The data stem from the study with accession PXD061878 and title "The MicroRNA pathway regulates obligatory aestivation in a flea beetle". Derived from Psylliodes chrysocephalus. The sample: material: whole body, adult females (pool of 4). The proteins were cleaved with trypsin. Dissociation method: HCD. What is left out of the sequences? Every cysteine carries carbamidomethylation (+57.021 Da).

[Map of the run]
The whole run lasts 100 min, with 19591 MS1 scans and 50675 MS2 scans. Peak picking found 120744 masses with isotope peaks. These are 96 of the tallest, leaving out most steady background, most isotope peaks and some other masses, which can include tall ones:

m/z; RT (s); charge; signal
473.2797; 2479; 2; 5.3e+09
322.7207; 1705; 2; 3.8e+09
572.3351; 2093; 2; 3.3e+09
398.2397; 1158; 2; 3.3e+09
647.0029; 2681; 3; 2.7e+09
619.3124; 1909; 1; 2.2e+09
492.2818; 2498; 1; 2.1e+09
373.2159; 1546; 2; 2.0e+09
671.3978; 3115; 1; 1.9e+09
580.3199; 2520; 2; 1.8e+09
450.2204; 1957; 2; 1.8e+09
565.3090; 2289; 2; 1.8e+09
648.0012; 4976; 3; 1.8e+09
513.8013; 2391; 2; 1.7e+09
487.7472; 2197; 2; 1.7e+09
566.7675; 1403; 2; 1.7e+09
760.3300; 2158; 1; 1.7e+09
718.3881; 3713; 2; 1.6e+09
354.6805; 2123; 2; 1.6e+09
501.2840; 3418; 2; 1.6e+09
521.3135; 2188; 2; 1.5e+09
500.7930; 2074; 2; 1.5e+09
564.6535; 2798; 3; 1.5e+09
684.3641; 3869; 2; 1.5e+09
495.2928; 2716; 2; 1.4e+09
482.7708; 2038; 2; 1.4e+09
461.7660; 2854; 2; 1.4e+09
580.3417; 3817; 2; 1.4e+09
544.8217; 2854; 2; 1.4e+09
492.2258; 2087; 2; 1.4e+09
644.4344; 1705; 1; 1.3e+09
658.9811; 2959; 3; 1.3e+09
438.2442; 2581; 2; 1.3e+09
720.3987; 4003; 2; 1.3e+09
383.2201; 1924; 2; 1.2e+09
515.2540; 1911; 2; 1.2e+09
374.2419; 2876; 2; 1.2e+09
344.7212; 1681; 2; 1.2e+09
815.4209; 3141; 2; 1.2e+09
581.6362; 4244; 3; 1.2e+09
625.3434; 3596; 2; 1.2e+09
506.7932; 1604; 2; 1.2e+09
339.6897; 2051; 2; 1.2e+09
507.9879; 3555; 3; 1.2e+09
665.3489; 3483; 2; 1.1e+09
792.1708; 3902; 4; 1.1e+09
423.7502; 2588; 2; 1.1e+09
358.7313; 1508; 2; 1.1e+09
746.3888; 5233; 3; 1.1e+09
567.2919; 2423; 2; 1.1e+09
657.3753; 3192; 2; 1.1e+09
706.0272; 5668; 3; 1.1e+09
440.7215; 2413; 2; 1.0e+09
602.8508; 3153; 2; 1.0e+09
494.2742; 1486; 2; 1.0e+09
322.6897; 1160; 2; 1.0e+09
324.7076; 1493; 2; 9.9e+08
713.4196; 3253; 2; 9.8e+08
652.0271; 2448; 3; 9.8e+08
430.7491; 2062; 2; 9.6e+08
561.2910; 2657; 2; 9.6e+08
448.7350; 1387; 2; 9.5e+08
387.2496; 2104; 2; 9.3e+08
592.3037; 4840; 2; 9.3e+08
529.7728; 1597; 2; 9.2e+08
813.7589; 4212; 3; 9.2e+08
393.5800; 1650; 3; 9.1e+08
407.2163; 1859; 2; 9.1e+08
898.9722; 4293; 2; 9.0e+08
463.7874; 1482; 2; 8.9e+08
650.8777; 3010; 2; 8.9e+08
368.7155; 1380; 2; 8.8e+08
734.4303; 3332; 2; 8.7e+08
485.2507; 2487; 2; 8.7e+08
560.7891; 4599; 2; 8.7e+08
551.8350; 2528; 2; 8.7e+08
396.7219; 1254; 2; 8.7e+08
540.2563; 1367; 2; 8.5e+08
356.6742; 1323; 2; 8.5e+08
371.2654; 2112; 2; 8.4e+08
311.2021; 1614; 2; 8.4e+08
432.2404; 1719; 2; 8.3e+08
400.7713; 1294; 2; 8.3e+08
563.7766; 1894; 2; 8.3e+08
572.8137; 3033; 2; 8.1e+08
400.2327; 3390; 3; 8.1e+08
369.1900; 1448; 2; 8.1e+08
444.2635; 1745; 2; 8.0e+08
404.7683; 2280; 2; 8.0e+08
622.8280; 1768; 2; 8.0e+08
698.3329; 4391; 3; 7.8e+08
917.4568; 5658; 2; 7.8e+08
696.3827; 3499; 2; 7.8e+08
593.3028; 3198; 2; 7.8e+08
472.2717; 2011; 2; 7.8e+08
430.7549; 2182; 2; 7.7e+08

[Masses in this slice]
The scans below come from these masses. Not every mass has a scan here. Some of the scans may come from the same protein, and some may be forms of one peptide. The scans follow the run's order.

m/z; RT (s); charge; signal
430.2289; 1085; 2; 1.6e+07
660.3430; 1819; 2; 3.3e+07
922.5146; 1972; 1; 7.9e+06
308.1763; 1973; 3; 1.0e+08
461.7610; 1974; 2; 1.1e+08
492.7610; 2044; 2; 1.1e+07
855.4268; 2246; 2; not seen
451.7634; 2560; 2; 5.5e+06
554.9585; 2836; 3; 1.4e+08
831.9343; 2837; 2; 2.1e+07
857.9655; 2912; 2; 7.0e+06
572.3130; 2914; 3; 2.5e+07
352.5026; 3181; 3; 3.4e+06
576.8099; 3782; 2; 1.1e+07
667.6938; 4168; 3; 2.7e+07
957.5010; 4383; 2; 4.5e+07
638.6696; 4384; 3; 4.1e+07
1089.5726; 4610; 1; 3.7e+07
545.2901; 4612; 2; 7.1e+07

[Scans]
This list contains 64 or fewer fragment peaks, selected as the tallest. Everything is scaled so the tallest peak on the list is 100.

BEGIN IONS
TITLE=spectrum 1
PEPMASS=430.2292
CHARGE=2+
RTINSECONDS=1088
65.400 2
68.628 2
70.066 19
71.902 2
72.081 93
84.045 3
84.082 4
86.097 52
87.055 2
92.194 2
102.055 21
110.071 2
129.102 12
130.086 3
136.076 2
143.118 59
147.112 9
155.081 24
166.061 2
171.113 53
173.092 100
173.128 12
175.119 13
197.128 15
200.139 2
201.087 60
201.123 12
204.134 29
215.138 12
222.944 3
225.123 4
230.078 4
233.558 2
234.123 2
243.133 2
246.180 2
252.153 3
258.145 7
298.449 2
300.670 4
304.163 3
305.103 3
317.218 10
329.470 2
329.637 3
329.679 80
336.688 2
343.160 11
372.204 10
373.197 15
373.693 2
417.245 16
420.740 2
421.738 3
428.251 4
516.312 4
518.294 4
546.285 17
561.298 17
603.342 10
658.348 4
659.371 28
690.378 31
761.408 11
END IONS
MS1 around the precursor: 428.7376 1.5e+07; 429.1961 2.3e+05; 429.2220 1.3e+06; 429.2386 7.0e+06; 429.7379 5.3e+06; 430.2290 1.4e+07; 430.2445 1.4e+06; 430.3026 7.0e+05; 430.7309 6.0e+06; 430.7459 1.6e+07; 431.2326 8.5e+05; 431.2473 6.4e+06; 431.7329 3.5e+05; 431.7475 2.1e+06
Hits:
1) AEIDNIGK (confidence 0.75)
Protein: Apolipophorin (PSYICH_LOCUS3168, A0A9P0CET2), if the peptide is right
Ions assigned: 84.05 immonium E-H2O; 84.08 immonium K-NH3; 86.10 immonium L/I; 87.06 immonium N; 102.06 immonium E; 129.10 y1-H2O; 130.09 y1-NH3; 147.11 y1; 173.09 a2; 201.09 b2; 204.13 y2; 317.22 y3; 343.16 int IDN; 546.29 y5; 659.37 y6
Another precursor seems to contribute: VASSVLER (2+, m/z 430.75): 171.11 b2; 175.12 y1; 258.15 b3; 304.16 y2; 417.25 y3; 516.31 y4; 603.34 y5; 690.38 y6; 761.41 y7

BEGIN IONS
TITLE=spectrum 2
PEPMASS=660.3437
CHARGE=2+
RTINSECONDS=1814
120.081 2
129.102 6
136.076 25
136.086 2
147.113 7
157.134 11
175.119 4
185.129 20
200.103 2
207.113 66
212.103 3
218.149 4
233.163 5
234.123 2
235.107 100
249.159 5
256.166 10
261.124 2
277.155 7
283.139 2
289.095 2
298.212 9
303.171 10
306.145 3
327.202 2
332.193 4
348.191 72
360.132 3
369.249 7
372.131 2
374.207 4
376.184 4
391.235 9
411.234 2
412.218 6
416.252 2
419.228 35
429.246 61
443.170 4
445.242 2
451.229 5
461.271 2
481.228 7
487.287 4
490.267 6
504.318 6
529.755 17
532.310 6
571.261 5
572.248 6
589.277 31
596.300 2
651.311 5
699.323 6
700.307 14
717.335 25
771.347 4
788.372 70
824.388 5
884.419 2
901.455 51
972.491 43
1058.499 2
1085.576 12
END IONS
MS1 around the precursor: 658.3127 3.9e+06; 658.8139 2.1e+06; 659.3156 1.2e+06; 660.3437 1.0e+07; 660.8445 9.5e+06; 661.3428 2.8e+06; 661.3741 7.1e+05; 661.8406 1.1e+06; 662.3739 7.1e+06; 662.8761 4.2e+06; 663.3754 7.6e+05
Hits:
1) AYLALAQCPNAK (confidence 0.99)
Protein: Apolipophorin (PSYICH_LOCUS3168, A0A9P0CET2)
Ions assigned: 129.10 y1-H2O; 136.08 immonium Y; 147.11 y1; 157.13 int LA-CO; 185.13 int LA; 200.10 int AQ; 207.11 a2; 212.10 int PN; 218.15 y2; 235.11 b2; 249.16 int YL-CO; 256.17 int ALA; 277.16 int YL; 283.14 int PNA; 289.10 int QC; 298.21 int LAL; 332.19 y3; 348.19 b3; 360.13 int AQC; 369.25 int LALA; 372.13 int CPN; 391.24 a4; 411.23 y4-H2O; 412.22 y4-NH3; 419.23 b4; 429.25 y4; 443.17 int CPNA; 451.23 y8++; 504.32 a5; 532.31 b5; 572.25 y5-NH3; 589.28 y5; 700.31 y6-NH3; 717.34 y6; 771.35 y7-NH3; 788.37 y7; 901.46 y8; 972.49 y9; 1085.58 y10

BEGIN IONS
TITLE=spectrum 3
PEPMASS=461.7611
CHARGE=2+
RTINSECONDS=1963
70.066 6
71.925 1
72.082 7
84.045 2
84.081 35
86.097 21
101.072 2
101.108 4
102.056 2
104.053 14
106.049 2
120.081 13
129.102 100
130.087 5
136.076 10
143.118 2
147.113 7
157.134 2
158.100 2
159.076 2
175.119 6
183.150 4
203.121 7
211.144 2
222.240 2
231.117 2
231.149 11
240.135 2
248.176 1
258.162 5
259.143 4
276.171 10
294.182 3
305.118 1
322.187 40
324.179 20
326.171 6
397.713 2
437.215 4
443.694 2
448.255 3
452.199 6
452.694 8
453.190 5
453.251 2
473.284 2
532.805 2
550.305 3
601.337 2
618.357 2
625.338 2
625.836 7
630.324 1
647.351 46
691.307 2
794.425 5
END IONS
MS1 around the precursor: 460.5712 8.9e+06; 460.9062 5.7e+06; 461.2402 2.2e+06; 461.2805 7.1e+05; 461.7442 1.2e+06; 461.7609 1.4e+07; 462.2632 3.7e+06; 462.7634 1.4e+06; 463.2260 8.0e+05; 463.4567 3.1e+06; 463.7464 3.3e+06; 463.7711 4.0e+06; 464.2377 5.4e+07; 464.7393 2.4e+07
Hits:
1) KFPIDFR (confidence 0.99)
Protein: Apolipophorin (PSYICH_LOCUS3168, A0A9P0CET2)
Ions assigned: 70.07 immonium P; 84.08 immonium K-NH3; 86.10 immonium L/I; 101.11 a1; 120.08 immonium F; 175.12 y1; 183.15 int PI-CO; 211.14 int PI; 248.18 a2; 258.16 b2-H2O; 259.14 b2-NH3; 276.17 b2; 322.19 y2; 324.18 y5++; 326.17 int PID; 397.71 y6++; 437.22 y3; 453.25 precursor-NH3++; 601.34 b5; 630.32 y5-NH3; 647.35 y5; 794.43 y6

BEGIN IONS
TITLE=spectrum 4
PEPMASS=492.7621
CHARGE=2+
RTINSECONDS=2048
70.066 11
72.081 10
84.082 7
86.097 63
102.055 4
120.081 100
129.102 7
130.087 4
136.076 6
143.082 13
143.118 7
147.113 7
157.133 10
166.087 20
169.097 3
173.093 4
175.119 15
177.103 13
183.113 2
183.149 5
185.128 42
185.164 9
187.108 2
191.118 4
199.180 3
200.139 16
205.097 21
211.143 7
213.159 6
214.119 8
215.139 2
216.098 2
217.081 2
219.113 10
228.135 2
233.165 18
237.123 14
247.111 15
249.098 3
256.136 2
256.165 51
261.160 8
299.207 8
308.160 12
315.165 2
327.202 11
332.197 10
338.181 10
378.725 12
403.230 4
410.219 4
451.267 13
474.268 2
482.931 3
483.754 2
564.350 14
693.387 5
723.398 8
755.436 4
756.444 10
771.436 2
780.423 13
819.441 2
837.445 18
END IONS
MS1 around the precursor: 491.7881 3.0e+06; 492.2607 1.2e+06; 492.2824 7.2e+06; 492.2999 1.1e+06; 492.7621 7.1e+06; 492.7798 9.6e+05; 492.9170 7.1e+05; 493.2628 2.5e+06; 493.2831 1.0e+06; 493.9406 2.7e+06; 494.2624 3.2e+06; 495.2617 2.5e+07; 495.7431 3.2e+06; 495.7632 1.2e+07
Hits:
1) FGSEILYR (confidence 0.99)
Protein: Apolipophorin (PSYICH_LOCUS3168, A0A9P0CET2)
Ions assigned: 86.10 immonium L/I; 102.06 immonium E; 120.08 immonium F; 136.08 immonium Y; 175.12 y1; 177.10 a2; 205.10 b2; 217.08 int SE; 338.18 y2; 410.22 y7-H2O++; 451.27 y3; 483.75 precursor-H2O++; 564.35 y4; 693.39 y5; 780.42 y6; 819.44 y7-H2O; 837.45 y7

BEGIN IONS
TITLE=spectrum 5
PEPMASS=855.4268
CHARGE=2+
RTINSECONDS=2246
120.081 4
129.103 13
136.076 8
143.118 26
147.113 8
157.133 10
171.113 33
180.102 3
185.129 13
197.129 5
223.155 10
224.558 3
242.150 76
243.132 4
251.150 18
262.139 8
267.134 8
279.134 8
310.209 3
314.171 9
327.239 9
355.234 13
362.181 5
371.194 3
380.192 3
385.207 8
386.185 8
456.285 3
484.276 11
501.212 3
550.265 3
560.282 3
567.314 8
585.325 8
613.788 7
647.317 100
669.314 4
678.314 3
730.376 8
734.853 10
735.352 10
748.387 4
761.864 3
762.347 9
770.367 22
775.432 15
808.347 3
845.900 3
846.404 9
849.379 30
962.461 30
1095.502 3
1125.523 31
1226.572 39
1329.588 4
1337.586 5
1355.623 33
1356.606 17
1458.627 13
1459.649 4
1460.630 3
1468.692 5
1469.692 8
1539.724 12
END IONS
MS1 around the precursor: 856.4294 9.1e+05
Hits:
1) AVALETYLSDPCKDK (confidence 0.99)
Protein: Apolipophorin (PSYICH_LOCUS3168, A0A9P0CET2)
Ions assigned: 129.10 y1-H2O; 136.08 immonium Y; 143.12 a2; 147.11 y1; 157.13 int AL-CO; 171.11 b2; 185.13 int AL; 242.15 b3; 243.13 int LE; 262.14 y2; 314.17 int ALE; 327.24 a4; 355.23 b4; 386.19 int PCK; 456.29 a5; 484.28 b5; 501.21 int DPCK; 550.27 y4; 567.31 b6-H2O; 585.33 b6; 613.79 y10++; 647.32 y5; 678.31 y11++; 730.38 b7-H2O; 734.85 y12++; 735.35 y12++ 13C; 748.39 b7; 761.86 y13-NH3++; 762.35 y6; 770.37 y13++; 849.38 y7; 962.46 y8; 1125.52 y9; 1226.57 y10; 1355.62 y11; 1468.69 y12; 1469.69 y12 13C; 1539.72 y13

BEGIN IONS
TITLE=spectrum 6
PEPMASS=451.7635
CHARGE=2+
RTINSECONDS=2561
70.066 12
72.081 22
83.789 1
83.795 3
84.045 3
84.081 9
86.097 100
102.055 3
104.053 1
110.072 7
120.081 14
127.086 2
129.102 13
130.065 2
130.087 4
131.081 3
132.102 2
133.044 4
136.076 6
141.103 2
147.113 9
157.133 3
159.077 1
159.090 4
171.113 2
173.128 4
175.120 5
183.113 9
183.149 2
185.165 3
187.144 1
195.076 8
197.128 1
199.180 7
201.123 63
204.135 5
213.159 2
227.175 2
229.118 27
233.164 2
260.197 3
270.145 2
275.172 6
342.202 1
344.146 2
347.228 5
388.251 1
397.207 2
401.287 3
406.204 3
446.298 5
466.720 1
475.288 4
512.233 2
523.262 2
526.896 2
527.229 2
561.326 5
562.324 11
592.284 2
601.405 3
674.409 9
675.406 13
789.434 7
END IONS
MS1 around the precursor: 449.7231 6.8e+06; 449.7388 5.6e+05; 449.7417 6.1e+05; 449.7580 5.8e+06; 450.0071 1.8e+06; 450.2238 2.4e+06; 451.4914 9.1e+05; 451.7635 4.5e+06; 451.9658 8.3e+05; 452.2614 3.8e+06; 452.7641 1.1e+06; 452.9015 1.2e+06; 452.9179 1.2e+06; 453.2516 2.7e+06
Hits:
1) LDLDVSIK (confidence 0.99)
Protein: Apolipophorin (PSYICH_LOCUS3168, A0A9P0CET2)
Ions assigned: 72.08 immonium V; 84.08 immonium K-NH3; 86.10 immonium L/I; 129.10 y1-H2O; 130.09 y1-NH3; 147.11 y1; 201.12 a2; 229.12 b2; 260.20 y2; 342.20 b3; 344.15 int DLD; 347.23 y3; 446.30 y4; 561.33 y5; 674.41 y6; 789.43 y7

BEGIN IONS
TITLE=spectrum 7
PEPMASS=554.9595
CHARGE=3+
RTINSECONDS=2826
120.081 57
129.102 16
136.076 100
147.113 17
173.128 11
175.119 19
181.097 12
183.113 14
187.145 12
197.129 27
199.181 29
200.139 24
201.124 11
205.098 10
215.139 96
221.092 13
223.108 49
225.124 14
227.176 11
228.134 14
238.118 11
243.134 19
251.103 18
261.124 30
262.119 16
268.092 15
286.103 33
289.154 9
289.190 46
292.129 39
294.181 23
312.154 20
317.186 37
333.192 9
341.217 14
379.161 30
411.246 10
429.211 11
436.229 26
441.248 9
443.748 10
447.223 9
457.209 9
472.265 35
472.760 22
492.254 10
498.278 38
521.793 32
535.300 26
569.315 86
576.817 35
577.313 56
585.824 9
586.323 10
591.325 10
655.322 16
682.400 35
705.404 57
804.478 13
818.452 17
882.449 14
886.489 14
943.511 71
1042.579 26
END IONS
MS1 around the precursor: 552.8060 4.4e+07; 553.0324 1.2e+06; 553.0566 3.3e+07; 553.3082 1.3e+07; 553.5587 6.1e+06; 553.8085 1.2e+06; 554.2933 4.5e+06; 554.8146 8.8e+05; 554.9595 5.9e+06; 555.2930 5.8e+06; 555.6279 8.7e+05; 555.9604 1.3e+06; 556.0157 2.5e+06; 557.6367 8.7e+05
Hits:
1) ELSYQVGGFIASHVR (confidence 0.99)
Protein: Apolipophorin (PSYICH_LOCUS3168, A0A9P0CET2)
Ions assigned: 120.08 immonium F; 136.08 immonium Y; 173.13 int LS-CO; 175.12 y1; 183.11 int LS-H2O; 200.14 int QV-CO; 201.12 int LS; 205.10 int GF; 215.14 a2; 223.11 int SY-CO; 225.12 b2-H2O; 228.13 int QV; 243.13 b2; 251.10 int SY; 262.12 int GGF; 292.13 int YQ; 312.15 b3-H2O; 333.19 y6-NH3++; 379.16 int SYQ; 411.25 y3; 443.75 y8++; 498.28 y4; 521.79 y10++; 569.32 y5; 576.82 y11-H2O++; 577.31 y11-NH3++; 585.82 y11++; 586.32 y11++ 13C; 682.40 y6; 886.49 y8; 943.51 y9; 1042.58 y10
Another precursor seems to contribute: DSTVGIVGFGR (2+, m/z 554.30): 436.23 y4; 535.30 y5; 705.40 y7; 804.48 y8

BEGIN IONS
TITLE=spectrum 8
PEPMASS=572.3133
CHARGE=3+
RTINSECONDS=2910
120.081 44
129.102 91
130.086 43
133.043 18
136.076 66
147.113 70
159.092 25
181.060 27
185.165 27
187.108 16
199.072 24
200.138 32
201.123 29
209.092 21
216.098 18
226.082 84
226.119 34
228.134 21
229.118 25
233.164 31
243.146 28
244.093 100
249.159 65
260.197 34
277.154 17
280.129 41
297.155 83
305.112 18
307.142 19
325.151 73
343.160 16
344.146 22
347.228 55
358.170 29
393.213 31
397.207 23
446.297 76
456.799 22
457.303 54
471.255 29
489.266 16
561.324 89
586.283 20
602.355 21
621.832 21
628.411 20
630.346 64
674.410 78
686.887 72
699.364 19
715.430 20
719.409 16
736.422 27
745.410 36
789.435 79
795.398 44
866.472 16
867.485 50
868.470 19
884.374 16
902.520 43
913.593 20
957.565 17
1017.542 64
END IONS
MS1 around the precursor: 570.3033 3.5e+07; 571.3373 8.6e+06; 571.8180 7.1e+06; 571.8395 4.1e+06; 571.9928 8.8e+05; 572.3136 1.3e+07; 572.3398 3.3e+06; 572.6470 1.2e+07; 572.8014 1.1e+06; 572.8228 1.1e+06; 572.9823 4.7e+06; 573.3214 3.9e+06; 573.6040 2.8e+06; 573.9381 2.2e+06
Against scan 6, this peptide measures about 812.41 Da heavier. Shared peaks include scan 6's y1, y2, y3, y4, y5, y6 and y7.
Hits:
1) ENVLNKDLDLDVSIK (confidence 0.99)
Protein: Apolipophorin (PSYICH_LOCUS3168, A0A9P0CET2)
Ions assigned: 129.10 y1-H2O; 130.09 y1-NH3; 147.11 y1; 187.11 int VS; 200.14 int LN-CO; 201.12 int SI; 216.10 a2; 226.08 b2-H2O; 228.13 int LN; 229.12 int DL; 243.15 int NK; 244.09 b2; 260.20 y2; 325.15 b3-H2O; 343.16 b3; 344.15 int DLD; 347.23 y3; 358.17 int NKD; 446.30 y4; 471.26 int LNKD; 561.32 y5; 621.83 y11-NH3++; 630.35 y11++; 674.41 y6; 686.89 y12++; 736.42 y13++; 789.44 y7; 795.40 b7-H2O; 902.52 y8; 1017.54 y9

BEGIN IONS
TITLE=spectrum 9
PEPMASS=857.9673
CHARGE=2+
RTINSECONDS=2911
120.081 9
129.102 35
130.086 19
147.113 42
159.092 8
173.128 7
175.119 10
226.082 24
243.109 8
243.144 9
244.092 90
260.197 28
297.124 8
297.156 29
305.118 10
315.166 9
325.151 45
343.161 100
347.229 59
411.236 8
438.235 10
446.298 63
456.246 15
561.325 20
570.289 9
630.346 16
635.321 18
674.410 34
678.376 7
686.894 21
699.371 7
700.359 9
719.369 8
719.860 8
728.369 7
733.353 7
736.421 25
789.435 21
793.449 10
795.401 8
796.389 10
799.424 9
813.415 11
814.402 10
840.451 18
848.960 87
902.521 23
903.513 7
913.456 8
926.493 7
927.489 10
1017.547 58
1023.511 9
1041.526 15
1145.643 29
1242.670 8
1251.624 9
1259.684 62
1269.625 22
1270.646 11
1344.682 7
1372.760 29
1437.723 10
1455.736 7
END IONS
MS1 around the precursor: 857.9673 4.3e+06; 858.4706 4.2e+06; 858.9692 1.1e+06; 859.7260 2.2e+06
The same neutral mass as scan 8, in a different charge state and at about the same time. The peaks in common include scan 8's y5, y6, y7, y8, y9, y11++, y12++ and y13++.
Hits:
1) ENVLNKDLDLDVSIK (confidence 0.99)
Protein: Apolipophorin (PSYICH_LOCUS3168, A0A9P0CET2)
Ions assigned: 129.10 y1-H2O; 130.09 y1-NH3; 147.11 y1; 226.08 b2-H2O; 243.14 int NK; 244.09 b2; 260.20 y2; 315.17 a3; 325.15 b3-H2O; 343.16 b3; 347.23 y3; 438.24 b4-H2O; 446.30 y4; 456.25 b4; 561.33 y5; 570.29 b5; 630.35 y11++; 635.32 b11++; 674.41 y6; 678.38 y12-NH3++; 686.89 y12++; 719.37 b13-H2O++; 719.86 b13-NH3++; 728.37 b13++; 736.42 y13++; 789.44 y7; 793.45 y14++; 795.40 b7-H2O; 796.39 b7-NH3; 813.42 b7; 848.96 precursor-H2O++; 902.52 y8; 926.49 b8; 1017.55 y9; 1023.51 b9-H2O; 1041.53 b9; 1145.64 y10; 1242.67 y11-NH3; 1251.62 b11-H2O; 1259.68 y11; 1269.63 b11; 1372.76 y12; 1437.72 b13-H2O; 1455.74 b13

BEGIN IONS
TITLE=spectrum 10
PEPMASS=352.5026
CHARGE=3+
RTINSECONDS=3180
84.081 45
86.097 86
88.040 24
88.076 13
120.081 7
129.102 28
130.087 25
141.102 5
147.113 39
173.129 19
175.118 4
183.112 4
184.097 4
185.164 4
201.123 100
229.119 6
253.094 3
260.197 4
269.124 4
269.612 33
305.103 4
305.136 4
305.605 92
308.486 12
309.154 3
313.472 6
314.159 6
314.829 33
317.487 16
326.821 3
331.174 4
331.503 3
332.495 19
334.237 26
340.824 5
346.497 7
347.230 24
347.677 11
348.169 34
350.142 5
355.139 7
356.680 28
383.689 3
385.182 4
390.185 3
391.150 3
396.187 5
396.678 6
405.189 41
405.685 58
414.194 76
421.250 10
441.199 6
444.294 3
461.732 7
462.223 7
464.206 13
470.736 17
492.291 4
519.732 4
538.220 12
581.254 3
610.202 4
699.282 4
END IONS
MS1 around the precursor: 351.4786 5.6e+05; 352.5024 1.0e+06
Compared with scan 6, this peptide measures about 152.97 Da heavier. Recurring here: that scan's y1, y2 and y3.
Hits:
1) DLDLDVSIK with a calcium ion in place of two protons (+37.947 Da); the site is not settled (confidence 0.90)
Protein: Apolipophorin (PSYICH_LOCUS3168, A0A9P0CET2)
Ions assigned: 84.08 immonium K-NH3; 86.10 immonium L/I; 88.04 a1; 129.10 y1-H2O; 130.09 y1-NH3; 147.11 y1; 201.12 a2; 229.12 b2; 260.20 y2; 314.16 y8+++; 346.50 precursor-H2O+++; 347.23 y3; 347.68 y6-H2O++; 348.17 y6-NH3++; 356.68 y6++; 405.19 y7-H2O++; 405.69 y7-NH3++; 414.19 y7++; 461.73 y8-H2O++; 462.22 y8-NH3++; 470.74 y8++; 581.25 y5-H2O; 610.20 b5

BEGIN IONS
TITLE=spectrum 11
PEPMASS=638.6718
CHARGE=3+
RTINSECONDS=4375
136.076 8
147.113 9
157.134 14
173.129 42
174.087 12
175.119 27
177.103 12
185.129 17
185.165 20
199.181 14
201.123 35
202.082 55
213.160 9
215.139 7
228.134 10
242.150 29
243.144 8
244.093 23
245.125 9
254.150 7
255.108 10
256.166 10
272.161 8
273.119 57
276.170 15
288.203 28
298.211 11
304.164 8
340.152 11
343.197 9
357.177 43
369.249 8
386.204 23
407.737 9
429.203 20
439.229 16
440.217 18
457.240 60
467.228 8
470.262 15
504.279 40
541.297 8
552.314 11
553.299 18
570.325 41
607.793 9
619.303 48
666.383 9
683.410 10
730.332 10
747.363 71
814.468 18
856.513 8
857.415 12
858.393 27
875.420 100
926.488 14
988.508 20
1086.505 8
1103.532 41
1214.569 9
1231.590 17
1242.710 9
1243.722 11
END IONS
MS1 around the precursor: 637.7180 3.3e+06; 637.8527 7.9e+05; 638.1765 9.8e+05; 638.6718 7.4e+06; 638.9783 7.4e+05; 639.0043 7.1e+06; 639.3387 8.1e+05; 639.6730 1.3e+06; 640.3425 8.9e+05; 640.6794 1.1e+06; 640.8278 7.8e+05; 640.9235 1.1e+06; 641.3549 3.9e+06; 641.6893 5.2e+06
Hits:
1) NSALAILQDIQQDSEIR (confidence 0.99)
Protein: Apolipophorin (PSYICH_LOCUS3168, A0A9P0CET2)
Ions assigned: 157.13 int AL-CO; 174.09 a2; 175.12 y1; 185.13 int AL; 202.08 b2; 242.15 int LQ; 244.09 int QD; 245.13 a3; 254.15 int SAL-H2O; 255.11 b3-H2O; 256.17 int ALA; 272.16 int SAL; 273.12 b3; 288.20 y2; 298.21 int LAI; 343.20 int SALA; 357.18 int LQD; 369.25 int ALAI; 386.20 b4; 439.23 b5-H2O; 440.22 b5-NH3; 457.24 b5; 470.26 int ILQD; 504.28 y4; 552.31 b6-H2O; 553.30 b6-NH3; 570.33 b6; 619.30 y5; 666.38 b7-NH3; 683.41 b7; 730.33 y6-NH3; 747.36 y6; 857.42 y7-H2O; 858.39 y7-NH3; 875.42 y7; 926.49 b9; 988.51 y8; 1086.51 y9-NH3; 1103.53 y9; 1214.57 y10-NH3; 1231.59 y10

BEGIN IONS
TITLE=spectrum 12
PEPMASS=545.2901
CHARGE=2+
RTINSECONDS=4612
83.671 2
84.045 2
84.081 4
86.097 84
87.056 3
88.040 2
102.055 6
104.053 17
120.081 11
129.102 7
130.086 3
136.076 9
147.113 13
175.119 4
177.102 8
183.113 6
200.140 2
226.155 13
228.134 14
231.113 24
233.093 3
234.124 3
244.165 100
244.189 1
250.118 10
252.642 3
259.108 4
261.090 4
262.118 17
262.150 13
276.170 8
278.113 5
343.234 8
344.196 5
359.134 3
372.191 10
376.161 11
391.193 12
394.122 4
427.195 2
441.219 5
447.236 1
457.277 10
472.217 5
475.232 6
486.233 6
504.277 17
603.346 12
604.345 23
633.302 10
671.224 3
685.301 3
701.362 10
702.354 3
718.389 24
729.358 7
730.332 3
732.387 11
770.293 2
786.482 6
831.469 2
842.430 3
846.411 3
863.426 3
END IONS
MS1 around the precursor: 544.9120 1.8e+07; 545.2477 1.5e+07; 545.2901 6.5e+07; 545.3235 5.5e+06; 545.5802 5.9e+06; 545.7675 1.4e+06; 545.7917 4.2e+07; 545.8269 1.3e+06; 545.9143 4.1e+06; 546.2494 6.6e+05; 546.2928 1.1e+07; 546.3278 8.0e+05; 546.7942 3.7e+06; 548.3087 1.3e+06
Hits:
1) [-17.0265]-QFLNFNVPK (confidence 0.99)
Protein: Apolipophorin (PSYICH_LOCUS3168, A0A9P0CET2)
Ions assigned: 84.05 a1; 84.08 immonium K-NH3; 86.10 immonium L/I; 87.06 immonium N; 120.08 immonium F; 129.10 y1-H2O; 130.09 y1-NH3; 147.11 y1; 200.14 int LN-CO; 226.16 y2-H2O; 228.13 int LN; 231.11 a2; 234.12 int NF-CO; 244.17 y2; 259.11 b2; 262.12 int NF; 343.23 y3; 344.20 a3; 372.19 b3; 376.16 int NFN; 457.28 y4; 475.23 int NFNV; 486.23 b4; 604.35 y5; 633.30 b5; 701.36 y6-NH3; 718.39 y6; 831.47 y7; 846.41 b7

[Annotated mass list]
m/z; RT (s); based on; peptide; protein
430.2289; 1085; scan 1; AEIDNIGK (uncertain); Apolipophorin (A0A9P0CET2), if the peptide is right
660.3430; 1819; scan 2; AYLALAQCPNAK; Apolipophorin (A0A9P0CET2)
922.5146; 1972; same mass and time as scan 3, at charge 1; KFPIDFR; Apolipophorin (A0A9P0CET2)
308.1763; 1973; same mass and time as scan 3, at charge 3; KFPIDFR; Apolipophorin (A0A9P0CET2)
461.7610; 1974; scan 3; KFPIDFR; Apolipophorin (A0A9P0CET2)
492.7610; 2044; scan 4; FGSEILYR; Apolipophorin (A0A9P0CET2)
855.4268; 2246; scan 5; AVALETYLSDPCKDK; Apolipophorin (A0A9P0CET2)
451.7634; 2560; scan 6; LDLDVSIK; Apolipophorin (A0A9P0CET2)
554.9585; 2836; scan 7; ELSYQVGGFIASHVR; Apolipophorin (A0A9P0CET2)
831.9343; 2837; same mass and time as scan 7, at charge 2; ELSYQVGGFIASHVR; Apolipophorin (A0A9P0CET2)
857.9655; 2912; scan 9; ENVLNKDLDLDVSIK; Apolipophorin (A0A9P0CET2)
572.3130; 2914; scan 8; ENVLNKDLDLDVSIK; Apolipophorin (A0A9P0CET2)
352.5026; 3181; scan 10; DLDLDVSIK with a calcium ion in place of two protons (+37.947 Da); the site is not settled; Apolipophorin (A0A9P0CET2)
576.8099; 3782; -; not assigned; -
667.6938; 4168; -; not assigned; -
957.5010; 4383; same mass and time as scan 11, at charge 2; NSALAILQDIQQDSEIR; Apolipophorin (A0A9P0CET2)
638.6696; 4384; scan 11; NSALAILQDIQQDSEIR; Apolipophorin (A0A9P0CET2)
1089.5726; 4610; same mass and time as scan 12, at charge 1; [-17.0265]-QFLNFNVPK; Apolipophorin (A0A9P0CET2)
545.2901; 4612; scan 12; [-17.0265]-QFLNFNVPK; Apolipophorin (A0A9P0CET2)

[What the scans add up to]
- Scans 2, 3, 4, 5, 6, 7, 8, 9, 10, 11 and 12: 10 peptides of Apolipophorin (PSYICH_LOCUS3168, A0A9P0CET2). These scans cover residues 504-518, 521-537, 540-551, 563-577, 592-607, 736-750 and 752-759 of its 3356 residues. Scan 1 may belong here too.